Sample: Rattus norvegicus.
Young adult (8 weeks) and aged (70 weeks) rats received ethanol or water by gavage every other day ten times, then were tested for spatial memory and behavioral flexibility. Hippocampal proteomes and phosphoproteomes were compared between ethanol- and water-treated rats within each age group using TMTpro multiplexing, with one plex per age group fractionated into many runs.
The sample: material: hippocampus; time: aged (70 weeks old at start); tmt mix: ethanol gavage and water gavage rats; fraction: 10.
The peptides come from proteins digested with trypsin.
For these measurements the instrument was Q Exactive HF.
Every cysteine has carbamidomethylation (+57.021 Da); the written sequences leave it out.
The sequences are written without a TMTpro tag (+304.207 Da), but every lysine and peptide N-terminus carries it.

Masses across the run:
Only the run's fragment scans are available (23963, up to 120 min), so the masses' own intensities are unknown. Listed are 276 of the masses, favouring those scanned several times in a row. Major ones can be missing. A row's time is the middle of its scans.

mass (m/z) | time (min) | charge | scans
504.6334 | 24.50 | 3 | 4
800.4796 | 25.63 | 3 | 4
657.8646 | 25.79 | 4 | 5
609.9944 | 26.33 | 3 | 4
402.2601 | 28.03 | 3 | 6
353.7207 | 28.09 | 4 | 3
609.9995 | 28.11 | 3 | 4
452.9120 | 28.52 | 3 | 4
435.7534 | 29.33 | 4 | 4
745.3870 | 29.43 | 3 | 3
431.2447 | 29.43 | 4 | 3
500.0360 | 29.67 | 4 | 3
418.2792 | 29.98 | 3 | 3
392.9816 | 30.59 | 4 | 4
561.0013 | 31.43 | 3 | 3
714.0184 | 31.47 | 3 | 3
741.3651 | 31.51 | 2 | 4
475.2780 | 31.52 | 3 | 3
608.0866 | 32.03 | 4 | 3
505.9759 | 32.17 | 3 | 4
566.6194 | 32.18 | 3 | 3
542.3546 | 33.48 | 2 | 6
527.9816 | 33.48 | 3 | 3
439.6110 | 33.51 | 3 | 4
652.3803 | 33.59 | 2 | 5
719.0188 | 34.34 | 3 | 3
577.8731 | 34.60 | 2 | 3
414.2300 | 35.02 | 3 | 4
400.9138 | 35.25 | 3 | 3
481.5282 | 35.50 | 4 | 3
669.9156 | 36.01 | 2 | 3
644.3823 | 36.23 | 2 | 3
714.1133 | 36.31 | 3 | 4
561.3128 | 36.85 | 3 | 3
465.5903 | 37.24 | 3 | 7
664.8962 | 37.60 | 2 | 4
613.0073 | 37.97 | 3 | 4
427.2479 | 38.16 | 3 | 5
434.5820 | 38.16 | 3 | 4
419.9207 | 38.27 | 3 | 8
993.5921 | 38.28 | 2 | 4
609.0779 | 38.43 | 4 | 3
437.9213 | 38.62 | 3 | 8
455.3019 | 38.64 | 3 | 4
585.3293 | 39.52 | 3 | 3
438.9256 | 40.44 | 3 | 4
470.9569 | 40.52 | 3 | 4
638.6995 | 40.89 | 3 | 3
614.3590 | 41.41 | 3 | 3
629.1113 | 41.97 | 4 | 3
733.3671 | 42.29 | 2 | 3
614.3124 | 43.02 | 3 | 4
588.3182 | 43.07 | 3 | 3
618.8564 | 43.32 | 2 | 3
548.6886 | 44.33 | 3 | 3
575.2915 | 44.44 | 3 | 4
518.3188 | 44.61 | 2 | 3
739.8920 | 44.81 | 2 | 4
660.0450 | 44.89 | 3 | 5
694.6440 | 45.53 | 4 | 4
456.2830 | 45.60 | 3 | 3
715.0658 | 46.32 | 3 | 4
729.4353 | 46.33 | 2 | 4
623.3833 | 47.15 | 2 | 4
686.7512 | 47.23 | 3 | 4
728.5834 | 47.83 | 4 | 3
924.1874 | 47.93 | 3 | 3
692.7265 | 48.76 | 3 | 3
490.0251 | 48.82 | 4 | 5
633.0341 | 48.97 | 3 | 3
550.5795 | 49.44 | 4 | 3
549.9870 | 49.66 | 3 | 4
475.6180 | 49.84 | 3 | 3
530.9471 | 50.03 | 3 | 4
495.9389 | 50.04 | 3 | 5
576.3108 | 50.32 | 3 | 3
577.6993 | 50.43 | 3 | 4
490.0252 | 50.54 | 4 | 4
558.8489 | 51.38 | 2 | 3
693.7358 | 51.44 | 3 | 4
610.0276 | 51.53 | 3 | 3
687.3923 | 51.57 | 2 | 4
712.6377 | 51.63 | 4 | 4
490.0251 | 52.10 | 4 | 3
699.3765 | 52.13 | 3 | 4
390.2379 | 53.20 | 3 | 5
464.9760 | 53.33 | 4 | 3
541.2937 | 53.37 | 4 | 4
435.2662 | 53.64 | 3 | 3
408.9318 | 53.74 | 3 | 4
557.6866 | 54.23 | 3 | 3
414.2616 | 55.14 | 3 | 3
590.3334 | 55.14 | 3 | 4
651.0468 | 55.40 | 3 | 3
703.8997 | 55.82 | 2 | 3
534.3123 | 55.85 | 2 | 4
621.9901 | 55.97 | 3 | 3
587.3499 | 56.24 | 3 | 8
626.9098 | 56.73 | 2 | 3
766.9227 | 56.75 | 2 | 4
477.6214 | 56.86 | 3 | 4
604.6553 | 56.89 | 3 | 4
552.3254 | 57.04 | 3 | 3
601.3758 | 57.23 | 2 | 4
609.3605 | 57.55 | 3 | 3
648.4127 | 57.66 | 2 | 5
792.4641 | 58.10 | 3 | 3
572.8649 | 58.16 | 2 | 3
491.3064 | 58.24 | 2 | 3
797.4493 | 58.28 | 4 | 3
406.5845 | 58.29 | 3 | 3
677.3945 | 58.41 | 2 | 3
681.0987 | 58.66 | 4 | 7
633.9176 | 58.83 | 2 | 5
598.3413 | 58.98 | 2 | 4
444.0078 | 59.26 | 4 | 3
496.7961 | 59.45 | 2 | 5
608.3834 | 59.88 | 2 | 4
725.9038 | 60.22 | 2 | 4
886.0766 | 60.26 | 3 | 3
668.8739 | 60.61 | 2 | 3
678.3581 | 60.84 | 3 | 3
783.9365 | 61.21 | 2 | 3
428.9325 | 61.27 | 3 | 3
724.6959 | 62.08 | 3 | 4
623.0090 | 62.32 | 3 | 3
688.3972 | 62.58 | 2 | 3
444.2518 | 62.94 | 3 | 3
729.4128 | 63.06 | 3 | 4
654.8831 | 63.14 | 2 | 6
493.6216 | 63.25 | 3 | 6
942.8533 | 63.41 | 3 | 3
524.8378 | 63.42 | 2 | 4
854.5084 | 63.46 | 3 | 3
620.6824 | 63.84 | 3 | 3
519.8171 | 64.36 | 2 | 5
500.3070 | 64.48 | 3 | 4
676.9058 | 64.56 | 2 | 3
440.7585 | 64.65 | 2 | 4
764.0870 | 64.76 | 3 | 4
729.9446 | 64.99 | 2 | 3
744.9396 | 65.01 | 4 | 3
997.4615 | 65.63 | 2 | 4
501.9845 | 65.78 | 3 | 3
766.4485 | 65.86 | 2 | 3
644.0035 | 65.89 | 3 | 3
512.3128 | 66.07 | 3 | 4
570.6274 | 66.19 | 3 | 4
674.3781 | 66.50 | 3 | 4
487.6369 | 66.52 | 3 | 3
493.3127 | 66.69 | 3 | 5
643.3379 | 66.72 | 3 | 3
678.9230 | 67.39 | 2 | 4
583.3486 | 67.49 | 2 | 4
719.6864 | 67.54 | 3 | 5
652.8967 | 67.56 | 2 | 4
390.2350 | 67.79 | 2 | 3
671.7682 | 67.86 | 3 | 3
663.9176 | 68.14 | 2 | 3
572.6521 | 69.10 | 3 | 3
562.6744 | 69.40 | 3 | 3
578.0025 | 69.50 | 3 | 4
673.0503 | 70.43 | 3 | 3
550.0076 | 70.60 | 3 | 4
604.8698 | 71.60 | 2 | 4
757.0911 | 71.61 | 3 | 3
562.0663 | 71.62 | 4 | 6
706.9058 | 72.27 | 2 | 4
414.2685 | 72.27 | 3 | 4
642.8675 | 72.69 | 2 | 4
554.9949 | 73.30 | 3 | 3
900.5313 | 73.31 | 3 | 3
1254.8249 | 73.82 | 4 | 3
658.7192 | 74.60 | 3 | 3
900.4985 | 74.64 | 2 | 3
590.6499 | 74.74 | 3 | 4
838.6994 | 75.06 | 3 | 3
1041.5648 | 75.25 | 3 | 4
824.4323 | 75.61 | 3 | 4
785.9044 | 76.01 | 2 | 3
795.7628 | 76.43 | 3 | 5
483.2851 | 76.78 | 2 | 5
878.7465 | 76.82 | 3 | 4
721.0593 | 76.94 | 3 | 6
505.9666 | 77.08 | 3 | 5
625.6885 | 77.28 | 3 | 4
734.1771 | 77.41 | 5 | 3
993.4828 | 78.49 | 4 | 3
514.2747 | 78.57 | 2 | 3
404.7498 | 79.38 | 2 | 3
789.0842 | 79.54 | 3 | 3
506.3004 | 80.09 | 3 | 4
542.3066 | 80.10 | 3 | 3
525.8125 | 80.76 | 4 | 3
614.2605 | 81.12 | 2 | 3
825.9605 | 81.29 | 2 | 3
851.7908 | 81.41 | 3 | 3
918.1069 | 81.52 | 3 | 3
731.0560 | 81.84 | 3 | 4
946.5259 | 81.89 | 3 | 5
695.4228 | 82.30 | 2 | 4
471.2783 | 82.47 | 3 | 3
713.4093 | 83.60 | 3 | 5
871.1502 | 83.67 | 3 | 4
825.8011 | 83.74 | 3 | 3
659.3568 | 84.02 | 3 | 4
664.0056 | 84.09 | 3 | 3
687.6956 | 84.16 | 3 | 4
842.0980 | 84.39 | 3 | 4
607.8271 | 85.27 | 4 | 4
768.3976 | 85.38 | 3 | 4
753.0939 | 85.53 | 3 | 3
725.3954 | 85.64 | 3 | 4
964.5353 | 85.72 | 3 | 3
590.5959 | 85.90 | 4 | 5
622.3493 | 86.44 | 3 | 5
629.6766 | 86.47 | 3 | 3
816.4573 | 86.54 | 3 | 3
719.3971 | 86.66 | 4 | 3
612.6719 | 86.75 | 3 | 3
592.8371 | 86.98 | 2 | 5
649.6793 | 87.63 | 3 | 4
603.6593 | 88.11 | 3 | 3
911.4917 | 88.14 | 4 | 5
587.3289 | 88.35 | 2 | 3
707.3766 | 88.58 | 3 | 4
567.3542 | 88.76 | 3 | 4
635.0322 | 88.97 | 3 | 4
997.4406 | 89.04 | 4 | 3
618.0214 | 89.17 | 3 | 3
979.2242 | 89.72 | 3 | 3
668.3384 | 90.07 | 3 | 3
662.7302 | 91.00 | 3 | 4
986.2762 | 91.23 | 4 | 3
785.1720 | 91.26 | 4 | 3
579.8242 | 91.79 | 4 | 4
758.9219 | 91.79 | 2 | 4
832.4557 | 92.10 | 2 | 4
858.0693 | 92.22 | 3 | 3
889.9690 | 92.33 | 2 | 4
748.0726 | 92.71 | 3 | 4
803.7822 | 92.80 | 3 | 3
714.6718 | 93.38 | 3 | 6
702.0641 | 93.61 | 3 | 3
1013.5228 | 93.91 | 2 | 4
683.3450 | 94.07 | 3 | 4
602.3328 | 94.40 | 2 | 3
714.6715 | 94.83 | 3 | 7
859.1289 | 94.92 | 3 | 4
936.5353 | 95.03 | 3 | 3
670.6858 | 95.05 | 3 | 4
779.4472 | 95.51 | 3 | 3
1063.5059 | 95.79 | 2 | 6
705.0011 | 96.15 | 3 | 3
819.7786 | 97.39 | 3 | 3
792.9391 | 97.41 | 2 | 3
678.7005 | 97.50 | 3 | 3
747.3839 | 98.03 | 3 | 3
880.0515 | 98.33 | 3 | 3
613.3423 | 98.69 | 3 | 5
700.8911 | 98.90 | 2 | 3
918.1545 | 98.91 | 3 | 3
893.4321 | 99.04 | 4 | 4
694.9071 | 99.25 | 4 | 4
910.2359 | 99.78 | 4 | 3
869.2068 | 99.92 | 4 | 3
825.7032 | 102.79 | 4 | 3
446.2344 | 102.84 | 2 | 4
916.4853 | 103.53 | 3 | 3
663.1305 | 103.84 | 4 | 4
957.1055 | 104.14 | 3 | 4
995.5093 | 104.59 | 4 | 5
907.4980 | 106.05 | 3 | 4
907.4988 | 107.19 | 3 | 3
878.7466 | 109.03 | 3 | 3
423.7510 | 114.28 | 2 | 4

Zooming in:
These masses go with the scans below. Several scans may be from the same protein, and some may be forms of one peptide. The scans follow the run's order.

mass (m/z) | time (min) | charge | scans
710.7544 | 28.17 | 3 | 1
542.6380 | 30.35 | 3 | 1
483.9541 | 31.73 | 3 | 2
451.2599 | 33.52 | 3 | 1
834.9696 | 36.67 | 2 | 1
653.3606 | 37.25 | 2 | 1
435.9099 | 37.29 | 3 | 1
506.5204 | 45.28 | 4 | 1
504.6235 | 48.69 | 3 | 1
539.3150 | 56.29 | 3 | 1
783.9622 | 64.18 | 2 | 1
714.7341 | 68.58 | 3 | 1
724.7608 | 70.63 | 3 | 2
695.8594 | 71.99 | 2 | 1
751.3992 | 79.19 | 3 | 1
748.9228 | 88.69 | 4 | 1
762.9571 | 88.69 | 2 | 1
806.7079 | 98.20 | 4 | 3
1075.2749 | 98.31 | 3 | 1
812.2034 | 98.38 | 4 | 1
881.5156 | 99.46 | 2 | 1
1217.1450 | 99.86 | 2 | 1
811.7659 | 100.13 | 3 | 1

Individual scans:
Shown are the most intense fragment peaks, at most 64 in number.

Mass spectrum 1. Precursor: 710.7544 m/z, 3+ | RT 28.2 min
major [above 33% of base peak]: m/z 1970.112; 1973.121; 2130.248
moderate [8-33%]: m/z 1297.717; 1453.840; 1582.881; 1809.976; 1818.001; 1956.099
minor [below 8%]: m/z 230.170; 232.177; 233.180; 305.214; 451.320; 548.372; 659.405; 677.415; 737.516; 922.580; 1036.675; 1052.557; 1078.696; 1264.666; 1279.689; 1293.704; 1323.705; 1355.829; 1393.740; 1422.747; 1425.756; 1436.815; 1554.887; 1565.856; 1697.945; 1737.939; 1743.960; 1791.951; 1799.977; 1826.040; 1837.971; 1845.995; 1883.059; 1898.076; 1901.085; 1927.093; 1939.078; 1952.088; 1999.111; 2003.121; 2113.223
Marked peaks:
451.32  y1 +K
548.37  y2 +P
677.42  y3 +E
1052.56  y6 +PYD
1393.74  y9 +ANR
737.52  b1 +K
1078.70  b4 +ANR
1453.84  b7 +PYD
1582.88  b8 +E
659.41  y3-H2O
1436.82  b7-NH3
1565.86  b8-NH3
1554.89  a8
2130.25  precursor
305.21  intact tag
Assignment: KANRPYDEPK
Confidence: 90%
Could also be: none close
From: Calretinin (Calb2, P47728)

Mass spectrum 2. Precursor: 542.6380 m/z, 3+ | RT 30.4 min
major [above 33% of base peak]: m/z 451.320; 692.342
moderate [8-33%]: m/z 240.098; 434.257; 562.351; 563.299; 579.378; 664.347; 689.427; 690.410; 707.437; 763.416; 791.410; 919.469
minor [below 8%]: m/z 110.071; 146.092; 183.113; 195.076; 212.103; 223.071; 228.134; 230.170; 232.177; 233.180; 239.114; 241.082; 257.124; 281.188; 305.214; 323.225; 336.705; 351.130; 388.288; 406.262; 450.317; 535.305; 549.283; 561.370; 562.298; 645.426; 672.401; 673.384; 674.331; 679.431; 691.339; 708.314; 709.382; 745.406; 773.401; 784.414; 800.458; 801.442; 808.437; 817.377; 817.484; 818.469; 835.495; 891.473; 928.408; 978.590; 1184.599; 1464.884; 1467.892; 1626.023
Marked peaks:
451.32  y1 +K
579.38  y2 +Q
707.44  y3 +Q
835.50  y4 +Q
434.26  b1 +E
563.30  b2 +E
692.34  b3 +E
791.41  b4 +V
919.47  b5 +Q
561.37  y2-H2O
562.35  y2-NH3
689.43  y3-H2O
690.41  y3-NH3
817.48  y4-H2O
818.47  y4-NH3
674.33  b3-H2O
773.40  b4-H2O
406.26  a1
535.31  a2
664.35  a3
763.42  a4
891.47  a5
228.13  int. VQ
257.12  int. QQ
305.21  intact tag
Assignment: EEEVQQQK
Confidence: 99%
Could also be: none close
From: Fas associated factor family member 2 (Faf2, A0A0G2JTA0)

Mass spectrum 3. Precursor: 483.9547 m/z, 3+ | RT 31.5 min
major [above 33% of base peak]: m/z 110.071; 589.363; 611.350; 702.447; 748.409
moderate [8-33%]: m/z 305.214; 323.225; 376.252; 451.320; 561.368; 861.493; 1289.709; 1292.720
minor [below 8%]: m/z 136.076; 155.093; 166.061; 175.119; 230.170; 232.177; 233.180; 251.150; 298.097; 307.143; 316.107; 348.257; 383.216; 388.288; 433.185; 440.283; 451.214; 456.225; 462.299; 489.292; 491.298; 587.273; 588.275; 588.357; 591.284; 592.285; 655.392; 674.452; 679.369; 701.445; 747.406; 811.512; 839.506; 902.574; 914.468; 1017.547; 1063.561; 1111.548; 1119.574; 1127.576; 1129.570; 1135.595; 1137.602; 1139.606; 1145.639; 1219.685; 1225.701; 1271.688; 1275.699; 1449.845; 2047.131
Marked peaks:
451.32  y1 +K
611.35  y2 +C
748.41  y3 +H
861.49  y4 +I
376.25  b1 +A
589.36  b3 +NV
702.45  b4 +I
839.51  b5 +H
348.26  a1
462.30  a2
561.37  a3
674.45  a4
811.51  a5
1449.85  precursor
251.15  int. IH
298.10  int. HC
110.07  immonium H
305.21  intact tag
Assignment: ANVIHCK
Confidence: 98%
Could also be: none close
From: Isocitrate dehydrogenase [NAD] subunit gamma 1, mitochondrial (Idh3g, P41565)

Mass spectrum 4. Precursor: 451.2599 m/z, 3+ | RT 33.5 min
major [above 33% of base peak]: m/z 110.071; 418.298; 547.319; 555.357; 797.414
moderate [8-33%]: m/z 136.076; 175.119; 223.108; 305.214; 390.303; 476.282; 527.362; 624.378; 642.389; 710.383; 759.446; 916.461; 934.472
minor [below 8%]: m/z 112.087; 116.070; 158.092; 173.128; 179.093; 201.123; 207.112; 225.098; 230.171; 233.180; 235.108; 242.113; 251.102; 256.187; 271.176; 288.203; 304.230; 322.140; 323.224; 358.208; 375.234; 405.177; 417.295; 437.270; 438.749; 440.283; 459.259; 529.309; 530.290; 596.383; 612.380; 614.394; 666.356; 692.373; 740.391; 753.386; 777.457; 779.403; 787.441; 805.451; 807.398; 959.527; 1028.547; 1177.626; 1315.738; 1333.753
Marked peaks:
175.12  y1 +R
288.20  y2 +I
375.23  y3 +S
476.28  y4 +T
547.32  y5 +A
710.38  y6 +Y
797.41  y7 +S
934.47  y8 +H
418.30  b1 +L
555.36  b2 +H
642.39  b3 +S
805.45  b4 +Y
438.75  b5^2 +A
158.09  y1-NH3
271.18  y2-NH3
358.21  y3-NH3
459.26  y4-NH3
529.31  y5-H2O
530.29  y5-NH3
692.37  y6-H2O
779.40  y7-H2O
916.46  y8-H2O
624.38  b3-H2O
787.44  b4-H2O
959.53  b6-H2O
390.30  a1
527.36  a2
614.39  a3
777.46  a4
173.13  int. SI-CO
201.12  int. SI
207.11  int. YA-CO
223.11  int. SY-CO
225.10  int. HS
235.11  int. YA
251.10  int. SY
322.14  int. SYA
110.07  immonium H
112.09  immonium R-NH3
136.08  immonium Y
305.21  intact tag
Assignment: LHSYATSIR
Confidence: 99%
Could also be: none close
From: Isocitrate dehydrogenase [NAD] subunit gamma 1, mitochondrial (Idh3g, P41565)

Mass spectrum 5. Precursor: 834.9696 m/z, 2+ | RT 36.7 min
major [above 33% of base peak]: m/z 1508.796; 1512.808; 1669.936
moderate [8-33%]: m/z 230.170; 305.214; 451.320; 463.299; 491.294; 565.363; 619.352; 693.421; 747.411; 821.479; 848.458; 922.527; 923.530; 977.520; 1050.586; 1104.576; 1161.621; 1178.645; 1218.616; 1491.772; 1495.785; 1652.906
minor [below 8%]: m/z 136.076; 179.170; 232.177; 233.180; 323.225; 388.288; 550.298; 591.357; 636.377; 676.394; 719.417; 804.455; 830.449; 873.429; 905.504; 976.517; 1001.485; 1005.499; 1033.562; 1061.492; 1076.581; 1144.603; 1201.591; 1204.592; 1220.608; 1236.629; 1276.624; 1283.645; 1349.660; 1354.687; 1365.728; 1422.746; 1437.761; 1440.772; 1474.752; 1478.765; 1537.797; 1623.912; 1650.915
Marked peaks:
451.32  y1 +K
565.36  y2 +N
693.42  y3 +Q
821.48  y4 +Q
922.53  y5 +T
1050.59  y6 +Q
1178.65  y7 +Q
491.29  b1 +W
619.35  b2 +Q
747.41  b3 +Q
848.46  b4 +T
976.52  b5 +Q
1104.58  b6 +Q
1218.62  b7 +N
676.39  y3-NH3
804.46  y4-NH3
905.50  y5-NH3
1033.56  y6-NH3
1161.62  y7-NH3
830.45  b4-H2O
1201.59  b7-NH3
463.30  a1
591.36  a2
719.42  a3
1076.58  a6
305.21  intact tag
Assignment: WQQTQQNK
Confidence: 99%
Could also be: none close
From: ubiquitinyl hydrolase 1 (Otud7b, A0A0G2K5N0)

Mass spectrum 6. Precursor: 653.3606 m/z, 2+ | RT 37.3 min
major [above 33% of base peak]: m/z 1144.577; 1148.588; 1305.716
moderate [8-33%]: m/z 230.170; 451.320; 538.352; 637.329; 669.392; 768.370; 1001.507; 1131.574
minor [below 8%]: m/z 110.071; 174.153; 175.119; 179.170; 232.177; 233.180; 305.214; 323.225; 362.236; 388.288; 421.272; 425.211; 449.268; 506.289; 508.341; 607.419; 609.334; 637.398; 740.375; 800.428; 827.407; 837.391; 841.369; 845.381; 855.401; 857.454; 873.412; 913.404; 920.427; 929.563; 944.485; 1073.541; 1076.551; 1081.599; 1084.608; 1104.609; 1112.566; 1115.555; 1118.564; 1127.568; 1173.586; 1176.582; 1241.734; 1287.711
Marked peaks:
451.32  y1 +K
538.35  y2 +S
669.39  y3 +M
800.43  y4 +M
857.45  y5 +G
944.49  y6 +S
362.24  b1 +G
449.27  b2 +S
506.29  b3 +G
637.33  b4 +M
768.37  b5 +M
855.40  b6 +S
837.39  b6-H2O
421.27  a2
609.33  a4
740.38  a5
827.41  a6
1305.72  precursor
305.21  intact tag
Assignment: GSGMMSK
Confidence: 99%
Could also be: none close
From: Calretinin (Calb2, P47728)

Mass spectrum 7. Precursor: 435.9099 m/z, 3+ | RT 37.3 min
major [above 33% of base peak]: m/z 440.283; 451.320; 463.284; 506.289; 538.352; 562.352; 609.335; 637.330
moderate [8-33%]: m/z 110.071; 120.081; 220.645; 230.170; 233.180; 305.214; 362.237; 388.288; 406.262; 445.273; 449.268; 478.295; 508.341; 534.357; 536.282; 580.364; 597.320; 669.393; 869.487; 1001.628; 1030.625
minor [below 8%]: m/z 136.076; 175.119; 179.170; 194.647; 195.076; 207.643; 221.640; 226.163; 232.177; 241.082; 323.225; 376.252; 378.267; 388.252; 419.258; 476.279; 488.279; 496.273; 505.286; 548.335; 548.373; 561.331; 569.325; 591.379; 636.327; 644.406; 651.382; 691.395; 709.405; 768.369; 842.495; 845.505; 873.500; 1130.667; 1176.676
The same neutral mass as scan 6, at another charge and at about the same time. Recurring here: that scan's b1, b2, b3, b4, b5, y1, y2 and y3.
Marked peaks:
451.32  y1 +K
226.16  y1^2
538.35  y2 +S
669.39  y3 +M
362.24  b1 +G
449.27  b2 +S
506.29  b3 +G
637.33  b4 +M
768.37  b5 +M
651.38  y3-H2O
488.28  b3-H2O
478.30  a3
609.34  a4
305.21  intact tag
Assignment: GSGMMSK
Confidence: 99%
Could also be: none close
From: Calretinin (Calb2, P47728)

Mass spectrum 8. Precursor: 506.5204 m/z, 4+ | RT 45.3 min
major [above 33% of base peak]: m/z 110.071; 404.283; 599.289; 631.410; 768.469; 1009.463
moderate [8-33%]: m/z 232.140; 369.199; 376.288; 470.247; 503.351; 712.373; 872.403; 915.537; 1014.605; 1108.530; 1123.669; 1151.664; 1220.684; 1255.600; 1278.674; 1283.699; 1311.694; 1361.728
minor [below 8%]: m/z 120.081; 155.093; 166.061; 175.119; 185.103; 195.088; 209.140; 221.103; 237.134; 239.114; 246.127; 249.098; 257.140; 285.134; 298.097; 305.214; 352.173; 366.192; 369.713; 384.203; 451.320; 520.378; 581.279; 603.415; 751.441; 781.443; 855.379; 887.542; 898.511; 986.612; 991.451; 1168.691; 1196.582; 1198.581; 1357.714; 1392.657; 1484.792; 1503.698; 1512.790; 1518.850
Marked peaks:
175.12  y1 +R
232.14  y2 +G
369.20  y3 +H
185.10  y3^2
470.25  y4 +T
599.29  y5 +E
712.37  y6 +I
872.40  y7 +C
1009.46  y8 +H
1108.53  y9 +V
1255.60  y10 +F
1392.66  y11 +H
404.28  b1 +V
503.35  b2 +V
631.41  b3 +Q
768.47  b4 +H
915.54  b5 +F
1014.61  b6 +V
1151.66  b7 +H
1311.69  b8 +C
352.17  y3-NH3
581.28  y5-H2O
855.38  y7-NH3
991.45  y8-H2O
1503.70  y12-NH3
751.44  b4-NH3
898.51  b5-NH3
376.29  a1
603.42  a3
887.54  a5
986.61  a6
1123.67  a7
1283.70  a8
195.09  int. HG
209.14  int. VH-CO
221.10  int. TH-H2O
237.13  int. VH
239.11  int. TH
257.14  int. HF-CO
285.13  int. HF
298.10  int. HC
384.20  int. HFV
110.07  immonium H
120.08  immonium F
305.21  intact tag
Assignment: VVQHFVHCIETHGR
Confidence: 99%
Could also be: none close
From: Inositol 1,4,5-trisphosphate-gated calcium channel ITPR1 (Itpr1, P29994) (or a close relative)

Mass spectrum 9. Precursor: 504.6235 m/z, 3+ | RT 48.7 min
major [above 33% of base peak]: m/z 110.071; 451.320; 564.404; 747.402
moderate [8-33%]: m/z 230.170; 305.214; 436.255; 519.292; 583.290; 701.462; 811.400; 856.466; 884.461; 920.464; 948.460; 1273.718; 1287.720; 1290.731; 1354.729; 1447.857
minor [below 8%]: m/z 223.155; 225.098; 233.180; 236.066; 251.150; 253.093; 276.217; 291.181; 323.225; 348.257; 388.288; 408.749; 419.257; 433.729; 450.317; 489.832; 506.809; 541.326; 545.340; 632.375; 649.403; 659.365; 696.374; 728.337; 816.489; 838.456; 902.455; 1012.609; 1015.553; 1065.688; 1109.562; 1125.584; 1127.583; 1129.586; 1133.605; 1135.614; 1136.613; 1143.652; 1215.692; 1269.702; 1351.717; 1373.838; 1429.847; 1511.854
Marked peaks:
451.32  y1 +K
564.40  y2 +L
701.46  y3 +H
816.49  y4 +D
408.75  y4^2
436.26  b1 +M
583.29  b2 +M[Oxidation]
696.37  b3 +L
811.40  b4 +D
948.46  b5 +H
1012.61  y6-CH4SO
519.29  b2-CH4SO
632.38  b3-CH4SO
747.40  b4-CH4SO
884.46  b5-CH4SO
920.46  a5
1511.85  precursor
223.16  int. HL-CO
225.10  int. DH-CO
251.15  int. HL
253.09  int. DH
110.07  immonium H
305.21  intact tag
Assignment: MM[Oxidation]LDHLK
Confidence: 98%
Could also be: none close
From: Isocitrate dehydrogenase [NAD] subunit gamma 1, mitochondrial (Idh3g, P41565)

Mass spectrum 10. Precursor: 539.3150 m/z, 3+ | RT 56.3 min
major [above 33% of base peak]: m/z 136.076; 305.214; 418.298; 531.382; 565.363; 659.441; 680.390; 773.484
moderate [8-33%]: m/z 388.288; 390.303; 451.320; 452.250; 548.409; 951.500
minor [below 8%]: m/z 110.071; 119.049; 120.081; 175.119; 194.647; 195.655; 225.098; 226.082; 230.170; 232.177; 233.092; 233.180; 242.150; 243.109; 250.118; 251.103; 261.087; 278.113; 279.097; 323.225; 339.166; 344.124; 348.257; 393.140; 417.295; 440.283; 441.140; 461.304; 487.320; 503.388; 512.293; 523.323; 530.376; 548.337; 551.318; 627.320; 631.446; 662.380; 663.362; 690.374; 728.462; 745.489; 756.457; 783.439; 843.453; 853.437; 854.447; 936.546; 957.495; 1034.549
Marked peaks:
451.32  y1 +K
565.36  y2 +N
680.39  y3 +D
843.45  y4 +Y
957.50  y5 +N
418.30  b1 +I
531.38  b2 +L
659.44  b3 +Q
773.48  b4 +N
936.55  b5 +Y
548.34  y2-NH3
662.38  y3-H2O
663.36  y3-NH3
756.46  b4-NH3
1034.55  b6-NH3
390.30  a1
503.39  a2
631.45  a3
745.49  a4
242.15  int. LQ
243.11  int. QN
250.12  int. NY-CO
251.10  int. YD-CO
278.11  int. NY
279.10  int. YD
393.14  int. NYD
136.08  immonium Y
305.21  intact tag
Assignment: ILQNYDNK
Confidence: 99%
Could also be: none close
From: E3 SUMO-protein ligase RanBP2 (Ranbp2, A0A8I5YC36)

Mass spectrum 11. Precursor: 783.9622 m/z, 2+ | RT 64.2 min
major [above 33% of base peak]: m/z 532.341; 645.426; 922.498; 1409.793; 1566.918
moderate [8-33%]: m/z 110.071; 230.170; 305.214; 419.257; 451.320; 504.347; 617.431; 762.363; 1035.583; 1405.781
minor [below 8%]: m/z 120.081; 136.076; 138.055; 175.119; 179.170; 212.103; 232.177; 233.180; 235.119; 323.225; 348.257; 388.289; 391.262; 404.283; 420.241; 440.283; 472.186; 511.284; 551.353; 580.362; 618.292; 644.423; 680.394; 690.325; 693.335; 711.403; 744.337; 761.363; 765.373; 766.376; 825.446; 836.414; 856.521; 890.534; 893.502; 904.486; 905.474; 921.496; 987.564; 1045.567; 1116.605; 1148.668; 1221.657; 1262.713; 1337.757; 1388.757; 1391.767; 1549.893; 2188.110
Marked peaks:
451.32  y1 +K
580.36  y2 +E
711.40  y3 +M
825.45  y4 +N
922.50  y5 +P
1035.58  y6 +I
1148.67  y7 +I
419.26  b1 +N
532.34  b2 +I
645.43  b3 +I
856.52  b5 +PN
987.56  b6 +M
1116.61  b7 +E
904.49  y5-H2O
905.47  y5-NH3
391.26  a1
504.35  a2
617.43  a3
1566.92  precursor
212.10  int. PN
472.19  int. PNME
305.21  intact tag
Assignment: NIIPNMEK
Confidence: 99%
Could also be: none close
From: Small ribosomal subunit protein uS15m (Mrps15, Q5XI37)

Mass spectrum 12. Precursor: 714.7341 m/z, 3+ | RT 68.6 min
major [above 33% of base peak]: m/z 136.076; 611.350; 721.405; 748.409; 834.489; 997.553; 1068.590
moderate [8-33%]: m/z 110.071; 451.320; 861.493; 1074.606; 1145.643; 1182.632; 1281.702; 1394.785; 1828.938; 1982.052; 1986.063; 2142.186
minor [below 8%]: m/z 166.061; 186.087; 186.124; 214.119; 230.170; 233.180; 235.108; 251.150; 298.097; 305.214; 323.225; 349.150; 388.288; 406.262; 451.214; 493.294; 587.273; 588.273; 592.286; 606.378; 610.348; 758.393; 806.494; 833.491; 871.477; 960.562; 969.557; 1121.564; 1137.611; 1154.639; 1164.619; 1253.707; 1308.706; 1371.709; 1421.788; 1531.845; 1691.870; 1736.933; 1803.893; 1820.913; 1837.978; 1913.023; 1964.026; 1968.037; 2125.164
Against scan 3, the neutral mass is about 692.34 Da heavier. The peaks in common include scan 3's y1, y2, y3 and y4. Moved by the same mass: scan 3's b1 to 1068.59 (b7 here), b3 to 1281.70 (b9 here), b4 to 1394.79 (b10 here), b5 to 1531.85 (b11 here).
Marked peaks:
451.32  y1 +K
611.35  y2 +C
748.41  y3 +H
861.49  y4 +I
960.56  y5 +V
1074.61  y6 +N
1145.64  y7 +A
1308.71  y8 +Y
1421.79  y9 +L
1736.93  y12 +SLD
406.26  b1 +T
493.29  b2 +S
606.38  b3 +L
721.41  b4 +D
834.49  b5 +L
997.55  b6 +Y
1068.59  b7 +A
1182.63  b8 +N
1281.70  b9 +V
1394.79  b10 +I
1531.85  b11 +H
1691.87  b12 +C
1164.62  b8-H2O
806.49  a5
969.56  a6
1154.64  a8
1253.71  a9
2142.19  precursor
186.09  int. AN
186.12  int. NV-CO
214.12  int. NV
235.11  int. YA
251.15  int. IH
298.10  int. HC
349.15  int. YAN
110.07  immonium H
136.08  immonium Y
305.21  intact tag
Assignment: TSLDLYANVIHCK
Confidence: 99%
Could also be: none close
From: Isocitrate dehydrogenase [NAD] subunit gamma 1, mitochondrial (Idh3g, P41565)

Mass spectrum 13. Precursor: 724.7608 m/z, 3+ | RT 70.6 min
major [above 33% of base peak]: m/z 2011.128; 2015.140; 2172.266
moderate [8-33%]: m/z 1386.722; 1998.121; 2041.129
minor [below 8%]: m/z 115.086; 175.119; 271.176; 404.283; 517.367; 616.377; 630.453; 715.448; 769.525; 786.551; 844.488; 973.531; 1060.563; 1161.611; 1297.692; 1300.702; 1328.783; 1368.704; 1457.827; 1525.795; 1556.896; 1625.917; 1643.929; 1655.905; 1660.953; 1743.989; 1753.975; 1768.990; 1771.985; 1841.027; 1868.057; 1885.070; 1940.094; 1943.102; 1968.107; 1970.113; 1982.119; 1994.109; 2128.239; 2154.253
Marked peaks:
175.12  y1 +R
616.38  y5
715.45  y6 +V
844.49  y7 +E
973.53  y8 +E
1060.56  y9 +S
1161.61  y10 +T
1386.72  y12 +PQ
1655.91  y14 +LR
1768.99  y15 +L
404.28  b1 +V
517.37  b2 +L
630.45  b3 +L
786.55  b4 +R
1328.78  b9
1457.83  b10 +E
1556.90  b11 +V
1643.93  b12 +S
1771.99  b13 +Q
1885.07  b14 +I
271.18  y2-NH3
1368.70  y12-H2O
1525.80  y13-NH3
769.53  b4-NH3
1625.92  b12-H2O
1753.98  b13-H2O
1868.06  b14-NH3
1743.99  a13
2172.27  precursor
Assignment: VLLRPQTSEEVSQILR
Confidence: 99%
Could also be: none close
From: D-2-hydroxyglutarate dehydrogenase, mitochondrial (D2hgdh, P84850)

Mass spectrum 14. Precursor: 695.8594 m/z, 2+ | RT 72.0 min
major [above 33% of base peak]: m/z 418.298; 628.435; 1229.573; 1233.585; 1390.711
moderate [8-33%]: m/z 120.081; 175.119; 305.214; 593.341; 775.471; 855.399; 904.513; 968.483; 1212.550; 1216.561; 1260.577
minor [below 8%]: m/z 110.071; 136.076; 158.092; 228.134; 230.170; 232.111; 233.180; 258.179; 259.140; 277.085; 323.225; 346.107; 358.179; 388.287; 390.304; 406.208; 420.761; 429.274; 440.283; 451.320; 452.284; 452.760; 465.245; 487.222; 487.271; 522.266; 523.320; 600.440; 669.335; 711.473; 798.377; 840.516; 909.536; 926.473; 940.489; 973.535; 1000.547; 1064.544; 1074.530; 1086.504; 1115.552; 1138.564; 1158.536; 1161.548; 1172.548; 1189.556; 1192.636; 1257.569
Marked peaks:
175.12  y1 +R
593.34  y5
926.47  y8 +GFE
465.25  b1 +C
522.27  b2 +G
669.34  b3 +F
798.38  b4 +E
855.40  b5 +G
968.48  b6 +L
1115.55  b7 +F
158.09  y1-NH3
259.14  y2-NH3
406.21  y3-NH3
940.49  a6
1390.71  precursor
120.08  immonium F
305.21  intact tag
Assignment: CGFEGLFTR
Confidence: 99%
Could also be: none close
From: E3 SUMO-protein ligase RanBP2 (Ranbp2, A0A8I5YC36)

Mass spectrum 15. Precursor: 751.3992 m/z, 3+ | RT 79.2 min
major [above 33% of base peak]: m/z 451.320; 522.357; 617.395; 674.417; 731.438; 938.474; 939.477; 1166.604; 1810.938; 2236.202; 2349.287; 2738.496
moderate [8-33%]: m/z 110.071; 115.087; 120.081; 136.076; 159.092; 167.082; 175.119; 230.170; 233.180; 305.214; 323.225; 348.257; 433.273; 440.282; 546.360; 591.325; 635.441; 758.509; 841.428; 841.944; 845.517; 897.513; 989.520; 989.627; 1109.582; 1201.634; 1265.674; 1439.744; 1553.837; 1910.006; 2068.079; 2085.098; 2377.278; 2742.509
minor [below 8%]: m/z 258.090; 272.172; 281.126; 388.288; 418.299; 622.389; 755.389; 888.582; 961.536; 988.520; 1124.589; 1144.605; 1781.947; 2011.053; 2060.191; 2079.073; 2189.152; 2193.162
Marked peaks:
175.12  y1 +R
272.17  y2 +P
591.33  y5 +ATF
841.43  y7 +SY
938.47  y8 +P
433.27  b1 +Q
546.36  b2 +L
617.40  b3 +A
674.42  b4 +G
731.44  b5 +G
988.52  b7 +PC
1144.61  b9 +VG
1201.63  b10 +G
120.08  immonium F
136.08  immonium Y
305.21  intact tag
Assignment: QLAGGPCVGGLPSYATFPR
Confidence: 99%
Could also be: none close
From: ubiquitinyl hydrolase 1 (Otud7b, A0A0G2K5N0)

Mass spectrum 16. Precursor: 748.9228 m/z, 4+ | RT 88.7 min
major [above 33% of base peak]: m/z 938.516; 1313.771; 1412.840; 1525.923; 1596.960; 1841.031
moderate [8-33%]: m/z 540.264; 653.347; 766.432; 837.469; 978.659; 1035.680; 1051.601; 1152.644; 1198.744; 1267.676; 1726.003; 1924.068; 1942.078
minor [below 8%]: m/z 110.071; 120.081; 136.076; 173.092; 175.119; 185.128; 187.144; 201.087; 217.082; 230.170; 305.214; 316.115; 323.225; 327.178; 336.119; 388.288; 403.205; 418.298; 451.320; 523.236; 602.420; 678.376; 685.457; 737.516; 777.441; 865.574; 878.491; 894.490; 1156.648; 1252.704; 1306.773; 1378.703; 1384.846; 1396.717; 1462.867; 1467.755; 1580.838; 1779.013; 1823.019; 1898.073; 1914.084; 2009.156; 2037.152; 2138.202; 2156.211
Marked peaks:
175.12  y1 +R
403.21  y3 +NN
540.26  y4 +H
653.35  y5 +L
327.18  y5^2
766.43  y6 +L
837.47  y7 +A
938.52  y8 +T
1051.60  y9 +I
1152.64  y10 +T
1267.68  y11 +D
1396.72  y12 +E
1467.76  y13 +A
1580.84  y14 +L
737.52  b1 +K
865.57  b2 +Q
978.66  b3 +I
1035.68  b4 +G
1198.74  b5 +Y
1313.77  b6 +D
1412.84  b7 +V
1525.92  b8 +L
1596.96  b9 +A
1726.00  b10 +E
1841.03  b11 +D
1942.08  b12 +T
2156.21  b14 +IT
523.24  y4-NH3
1378.70  y12-H2O
1823.02  b11-H2O
1924.07  b12-H2O
2037.15  b13-H2O
2138.20  b14-H2O
1384.85  a7
1914.08  a12
173.09  int. TA
185.13  int. LA
201.09  int. AE
217.08  int. DT
316.12  int. AED
336.12  int. GYD
110.07  immonium H
136.08  immonium Y
305.21  intact tag
Assignment: KQIGYDVLAEDTITALLHNNR
Confidence: 99%
Could also be: none close
From: Inositol 1,4,5-trisphosphate-gated calcium channel ITPR1 (Itpr1, P29994)

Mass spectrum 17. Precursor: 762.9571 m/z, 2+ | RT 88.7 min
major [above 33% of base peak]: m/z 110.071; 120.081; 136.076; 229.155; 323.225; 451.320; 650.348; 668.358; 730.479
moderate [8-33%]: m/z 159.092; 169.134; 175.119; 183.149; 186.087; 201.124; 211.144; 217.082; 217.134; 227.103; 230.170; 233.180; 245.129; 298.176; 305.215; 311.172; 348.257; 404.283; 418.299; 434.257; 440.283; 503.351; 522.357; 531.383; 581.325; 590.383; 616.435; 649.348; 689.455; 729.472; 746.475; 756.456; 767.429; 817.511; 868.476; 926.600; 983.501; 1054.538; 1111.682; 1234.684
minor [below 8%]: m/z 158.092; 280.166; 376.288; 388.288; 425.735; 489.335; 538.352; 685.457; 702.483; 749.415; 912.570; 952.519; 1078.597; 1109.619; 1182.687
Marked peaks:
229.16  y2 +PL
404.28  b1 +V
503.35  b2 +V
616.44  b3 +L
730.48  b4 +N
926.60  b6 +PV
1111.68  b8 +NA
211.14  y2-H2O
376.29  a1
702.48  a4
311.17  int. NPV
305.22  intact tag
Assignment: VVLNPVNAGQPL
Confidence: 99%
Could also be: none close
From: Inositol 1,4,5-trisphosphate-gated calcium channel ITPR1 (Itpr1, P29994)

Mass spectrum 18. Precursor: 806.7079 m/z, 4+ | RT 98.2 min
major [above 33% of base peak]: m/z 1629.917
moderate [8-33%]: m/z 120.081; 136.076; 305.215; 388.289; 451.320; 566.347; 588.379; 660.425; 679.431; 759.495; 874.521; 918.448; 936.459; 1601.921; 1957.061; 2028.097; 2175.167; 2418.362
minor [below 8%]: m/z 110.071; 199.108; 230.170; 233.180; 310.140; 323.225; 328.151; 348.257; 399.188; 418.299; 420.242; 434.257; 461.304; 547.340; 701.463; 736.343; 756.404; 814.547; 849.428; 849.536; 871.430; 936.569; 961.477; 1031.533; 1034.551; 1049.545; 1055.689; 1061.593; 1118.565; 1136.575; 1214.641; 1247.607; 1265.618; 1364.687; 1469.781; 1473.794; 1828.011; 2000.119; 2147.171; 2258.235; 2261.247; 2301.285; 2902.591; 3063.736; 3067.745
Marked peaks:
451.32  y1 +K
566.35  y2 +D
679.43  y3 +L
849.54  y5 +GL
936.57  y6 +S
434.26  b1 +E
547.34  b2 +L
660.43  b3 +L
759.50  b4 +V
874.52  b5 +D
1034.55  b6 +C
1629.92  b8 +YK
1828.01  b10 +PT
1957.06  b11 +E
2028.10  b12 +A
2175.17  b13 +F
1601.92  a8
2147.17  a13
199.11  int. PT
310.14  int. PTE-H2O
328.15  int. PTE
399.19  int. PTEA
756.40  int. CYK
871.43  int. DCYK
120.08  immonium F
136.08  immonium Y
305.22  intact tag
Assignment: ELLVDCYKPTEAFISGLLDK
Confidence: 99%
Could also be: none close
From: Protein phosphatase 1 regulatory subunit 14B (Ppp1r14b, Q8K3F3)

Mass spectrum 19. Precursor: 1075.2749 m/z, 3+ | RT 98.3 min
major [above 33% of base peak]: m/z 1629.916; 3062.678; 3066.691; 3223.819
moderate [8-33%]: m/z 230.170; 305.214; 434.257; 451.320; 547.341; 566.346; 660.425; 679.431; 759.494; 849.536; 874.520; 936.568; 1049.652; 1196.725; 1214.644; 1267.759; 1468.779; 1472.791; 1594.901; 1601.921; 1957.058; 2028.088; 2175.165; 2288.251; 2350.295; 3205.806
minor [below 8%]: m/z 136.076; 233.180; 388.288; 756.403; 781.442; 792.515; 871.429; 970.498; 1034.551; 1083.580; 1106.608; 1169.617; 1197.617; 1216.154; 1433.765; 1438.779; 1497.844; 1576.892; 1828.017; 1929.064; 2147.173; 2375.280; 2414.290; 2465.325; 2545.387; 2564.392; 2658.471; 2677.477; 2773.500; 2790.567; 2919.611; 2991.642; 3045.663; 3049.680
The same neutral mass as scan 18, at another charge and at about the same time. Recurring here: scan 18's b11, b12, b13, y1, y2, y3, y5 and y6.
Marked peaks:
451.32  y1 +K
566.35  y2 +D
679.43  y3 +L
792.52  y4 +L
849.54  y5 +G
936.57  y6 +S
1049.65  y7 +I
1196.73  y8 +F
1267.76  y9 +A
1497.84  y11 +TE
1594.90  y12 +P
2350.30  y15 +CYK
2465.33  y16 +D
2564.39  y17 +V
2677.48  y18 +L
2790.57  y19 +L
434.26  b1 +E
547.34  b2 +L
660.43  b3 +L
759.49  b4 +V
874.52  b5 +D
1034.55  b6 +C
1197.62  b7 +Y
1629.92  b8 +K
1828.02  b10 +PT
1957.06  b11 +E
2028.09  b12 +A
2175.17  b13 +F
2288.25  b14 +I
2375.28  b15 +S
2545.39  b17 +GL
2658.47  b18 +L
2773.50  b19 +D
1576.89  y12-H2O
2414.29  b16-H2O
1169.62  a7
1601.92  a8
1929.06  a11
2147.17  a13
3223.82  precursor
756.40  int. CYK
871.43  int. DCYK
136.08  immonium Y
305.21  intact tag
Assignment: ELLVDCYKPTEAFISGLLDK
Confidence: 99%
Could also be: none close
From: Protein phosphatase 1 regulatory subunit 14B (Ppp1r14b, Q8K3F3)

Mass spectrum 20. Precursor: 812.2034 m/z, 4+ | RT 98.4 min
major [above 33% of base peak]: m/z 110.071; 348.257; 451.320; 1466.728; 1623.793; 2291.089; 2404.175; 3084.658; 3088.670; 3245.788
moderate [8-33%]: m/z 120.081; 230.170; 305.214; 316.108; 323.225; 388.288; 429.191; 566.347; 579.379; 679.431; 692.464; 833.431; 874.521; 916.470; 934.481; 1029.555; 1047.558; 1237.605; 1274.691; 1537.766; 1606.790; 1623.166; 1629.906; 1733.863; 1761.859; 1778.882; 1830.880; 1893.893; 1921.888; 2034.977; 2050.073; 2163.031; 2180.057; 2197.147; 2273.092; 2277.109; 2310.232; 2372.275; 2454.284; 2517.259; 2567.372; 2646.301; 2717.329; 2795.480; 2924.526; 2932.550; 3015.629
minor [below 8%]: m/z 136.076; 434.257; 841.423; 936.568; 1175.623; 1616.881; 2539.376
Compared with scan 19, this peptide measures about 21.98 Da heavier. Shared peaks include that scan's b1, b5, b8, y1, y2, y3 and y6. Moved by the same mass: scan 19's b12 to 2050.07, b13 to 2197.15, b14 to 2310.23, b17 to 2567.37, b19 to 2795.48.
Marked peaks:
451.32  y1 +K
566.35  y2 +D
679.43  y3 +L
936.57  y6 +SGL
1616.88  y12
2372.28  y15 +CYK
434.26  b1 +E
874.52  b5
1629.91  b8 +CYK
2050.07  b12
2197.15  b13 +F
2310.23  b14 +I
2454.28  b16 +SG
2567.37  b17 +L
2795.48  b19 +LD
2539.38  a17
3245.79  precursor
120.08  immonium F
136.08  immonium Y
305.21  intact tag
Assignment: ELLVDCYKPTEAFISGLLDK and a sodium ion in place of a proton (+21.982 Da), position not fixed by the fragments
Confidence: 90%
Could also be: none close
From: Protein phosphatase 1 regulatory subunit 14B (Ppp1r14b, Q8K3F3)

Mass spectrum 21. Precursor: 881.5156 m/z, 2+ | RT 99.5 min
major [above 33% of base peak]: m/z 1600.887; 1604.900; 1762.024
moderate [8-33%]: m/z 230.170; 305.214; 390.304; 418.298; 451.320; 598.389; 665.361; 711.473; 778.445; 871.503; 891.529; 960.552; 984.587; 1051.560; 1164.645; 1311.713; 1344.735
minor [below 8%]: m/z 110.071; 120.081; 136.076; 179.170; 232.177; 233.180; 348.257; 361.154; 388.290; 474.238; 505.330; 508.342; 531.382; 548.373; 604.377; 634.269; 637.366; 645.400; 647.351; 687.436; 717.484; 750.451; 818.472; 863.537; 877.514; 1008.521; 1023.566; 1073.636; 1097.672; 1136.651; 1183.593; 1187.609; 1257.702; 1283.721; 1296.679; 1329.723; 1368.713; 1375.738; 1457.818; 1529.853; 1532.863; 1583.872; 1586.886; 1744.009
Marked peaks:
451.32  y1 +K
598.39  y2 +F
711.47  y3 +I
871.50  y4 +C
984.59  y5 +L
1097.67  y6 +L
1257.70  y7 +C
1344.74  y8 +S
418.30  b1 +I
505.33  b2 +S
665.36  b3 +C
778.45  b4 +L
891.53  b5 +L
1051.56  b6 +C
1164.65  b7 +I
1311.71  b8 +F
647.35  b3-H2O
390.30  a1
637.37  a3
750.45  a4
863.54  a5
1023.57  a6
1136.65  a7
1283.72  a8
1762.02  precursor
361.15  int. SCL
474.24  int. SCLL
120.08  immonium F
305.21  intact tag
Assignment: ISCLLCIFK
Confidence: 99%
Could also be: none close
From: Inositol 1,4,5-trisphosphate-gated calcium channel ITPR1 (Itpr1, P29994)

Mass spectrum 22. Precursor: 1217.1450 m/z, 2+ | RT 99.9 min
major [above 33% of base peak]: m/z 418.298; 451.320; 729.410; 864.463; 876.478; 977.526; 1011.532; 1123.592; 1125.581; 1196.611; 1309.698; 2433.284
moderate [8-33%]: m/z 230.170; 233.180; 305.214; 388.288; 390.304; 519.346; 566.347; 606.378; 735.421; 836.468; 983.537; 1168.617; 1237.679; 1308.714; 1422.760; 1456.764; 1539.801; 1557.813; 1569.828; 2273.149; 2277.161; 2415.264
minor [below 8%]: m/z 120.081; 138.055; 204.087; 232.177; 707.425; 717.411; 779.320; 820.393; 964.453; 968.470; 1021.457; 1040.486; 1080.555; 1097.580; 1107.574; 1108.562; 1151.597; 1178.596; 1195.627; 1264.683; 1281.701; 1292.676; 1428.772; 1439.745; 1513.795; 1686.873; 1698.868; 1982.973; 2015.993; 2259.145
Marked peaks:
451.32  y1 +K
566.35  y2 +D
729.41  y3 +Y
876.48  y4 +F
977.53  y5 +T
1237.68  y7 +IF
1308.71  y8 +A
1422.76  y9 +N
1569.83  y10 +F
1698.87  y11 +E
2015.99  y14 +TSE
418.30  b1 +L
519.35  b2 +T
606.38  b3 +S
735.42  b4 +E
864.46  b5 +E
1011.53  b6 +F
1125.58  b7 +N
1196.61  b8 +A
1309.70  b9 +I
1456.76  b10 +F
1557.81  b11 +T
1982.97  b14 +FYD
717.41  b4-H2O
1107.57  b7-H2O
1178.60  b8-H2O
1292.68  b9-NH3
1439.75  b10-NH3
1539.80  b11-H2O
1686.87  b12-H2O
390.30  a1
707.43  a4
836.47  a5
983.54  a6
1097.58  a7
1168.62  a8
1281.70  a9
1428.77  a10
2433.28  precursor
120.08  immonium F
305.21  intact tag
Assignment: LTSEEFNAIFTFYDK
Confidence: 99%
Could also be: none close
From: Calretinin (Calb2, P47728)

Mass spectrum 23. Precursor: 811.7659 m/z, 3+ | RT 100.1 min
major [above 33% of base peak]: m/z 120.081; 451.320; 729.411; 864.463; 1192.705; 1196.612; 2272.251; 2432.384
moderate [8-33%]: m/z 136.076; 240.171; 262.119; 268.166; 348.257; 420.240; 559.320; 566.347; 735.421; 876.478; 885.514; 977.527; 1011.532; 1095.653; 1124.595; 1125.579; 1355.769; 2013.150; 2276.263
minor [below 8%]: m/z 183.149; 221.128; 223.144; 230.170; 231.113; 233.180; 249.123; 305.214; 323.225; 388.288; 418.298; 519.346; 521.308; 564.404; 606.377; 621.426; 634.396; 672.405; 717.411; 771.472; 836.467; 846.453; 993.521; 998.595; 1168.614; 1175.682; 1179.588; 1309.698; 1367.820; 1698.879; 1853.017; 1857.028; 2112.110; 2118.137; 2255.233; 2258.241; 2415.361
Same neutral mass as scan 22, in a different charge state and at about the same time. Recurring here: that scan's b8, b9, y1, y2, y3, y4, y5 and y11.
Marked peaks:
451.32  y1 +K
566.35  y2 +D
729.41  y3 +Y
876.48  y4 +F
977.53  y5 +T
1124.60  y6 +F
1698.88  y11
418.30  b1 +L
519.35  b2 +T
606.38  b3 +S
735.42  b4 +E
864.46  b5 +E
1011.53  b6 +F
1125.58  b7 +N
1196.61  b8 +A
1309.70  b9 +I
717.41  b4-H2O
846.45  b5-H2O
993.52  b6-H2O
1179.59  b8-NH3
836.47  a5
1168.61  a8
221.13  int. FT-CO
231.11  int. FT-H2O
249.12  int. FT
262.12  int. FN
120.08  immonium F
136.08  immonium Y
305.21  intact tag
Assignment: LTSEEFNAIFTFYDK
Confidence: 99%
Could also be: none close
From: Calretinin (Calb2, P47728)

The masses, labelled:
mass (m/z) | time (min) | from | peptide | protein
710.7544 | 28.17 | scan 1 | KANRPYDEPK | Calb2
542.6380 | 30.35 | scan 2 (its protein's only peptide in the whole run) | EEEVQQQK | Faf2 (rests on one peptide)
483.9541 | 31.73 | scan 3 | ANVIHCK | Idh3g
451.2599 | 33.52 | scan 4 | LHSYATSIR | Idh3g
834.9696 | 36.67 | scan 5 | WQQTQQNK | Otud7b
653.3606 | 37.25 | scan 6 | GSGMMSK | Calb2
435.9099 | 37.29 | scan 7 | GSGMMSK | Calb2
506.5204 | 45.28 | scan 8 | VVQHFVHCIETHGR | Itpr1 (or a close relative)
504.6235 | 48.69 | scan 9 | MM[Oxidation]LDHLK | Idh3g
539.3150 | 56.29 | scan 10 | ILQNYDNK | Ranbp2
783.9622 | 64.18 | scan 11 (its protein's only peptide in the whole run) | NIIPNMEK | Mrps15 (rests on one peptide)
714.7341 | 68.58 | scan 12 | TSLDLYANVIHCK | Idh3g
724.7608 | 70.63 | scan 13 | VLLRPQTSEEVSQILR | D2hgdh
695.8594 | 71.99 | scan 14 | CGFEGLFTR | Ranbp2
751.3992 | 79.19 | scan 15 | QLAGGPCVGGLPSYATFPR | Otud7b
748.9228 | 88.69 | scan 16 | KQIGYDVLAEDTITALLHNNR | Itpr1
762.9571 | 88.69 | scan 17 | VVLNPVNAGQPL | Itpr1
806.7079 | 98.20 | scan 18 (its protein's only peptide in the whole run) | ELLVDCYKPTEAFISGLLDK | Ppp1r14b (rests on one peptide)
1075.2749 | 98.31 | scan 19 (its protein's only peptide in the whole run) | ELLVDCYKPTEAFISGLLDK | Ppp1r14b (rests on one peptide)
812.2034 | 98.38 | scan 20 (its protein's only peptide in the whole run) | ELLVDCYKPTEAFISGLLDK and a sodium ion in place of a proton (+21.982 Da), position not fixed by the fragments | Ppp1r14b (rests on one peptide)
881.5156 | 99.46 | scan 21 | ISCLLCIFK | Itpr1
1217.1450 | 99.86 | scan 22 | LTSEEFNAIFTFYDK | Calb2
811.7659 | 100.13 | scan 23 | LTSEEFNAIFTFYDK | Calb2

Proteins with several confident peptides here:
- Scans 1, 6, 7, 22 and 23: 3 peptides of Calretinin (Calb2, P47728). These scans cover residues 54-60, 142-151 and 195-209 of its 271 residues.
- Scans 3, 4, 9 and 12: 4 peptides of Isocitrate dehydrogenase [NAD] subunit gamma 1, mitochondrial (Idh3g, P41565). These scans cover residues 137-149 and 334-349 of its 393 residues.
- Scans 5 and 15: 2 peptides of ubiquitinyl hydrolase 1 (Otud7b, A0A0G2K5N0). These scans cover residues 259-266 and 738-756 of its 864 residues.
- Scans 8, 16, 17 and 21: 4 peptides of Inositol 1,4,5-trisphosphate-gated calcium channel ITPR1 (Itpr1, P29994). These scans cover residues 182-193, 583-603, 990-998 and 1291-1304 of its 2750 residues. 1 of the peptides could also come from a close relative.
- Scans 10 and 14: 2 peptides of E3 SUMO-protein ligase RanBP2 (Ranbp2, A0A8I5YC36). These scans cover residues 1646-1654 and 2234-2241 of its 3114 residues.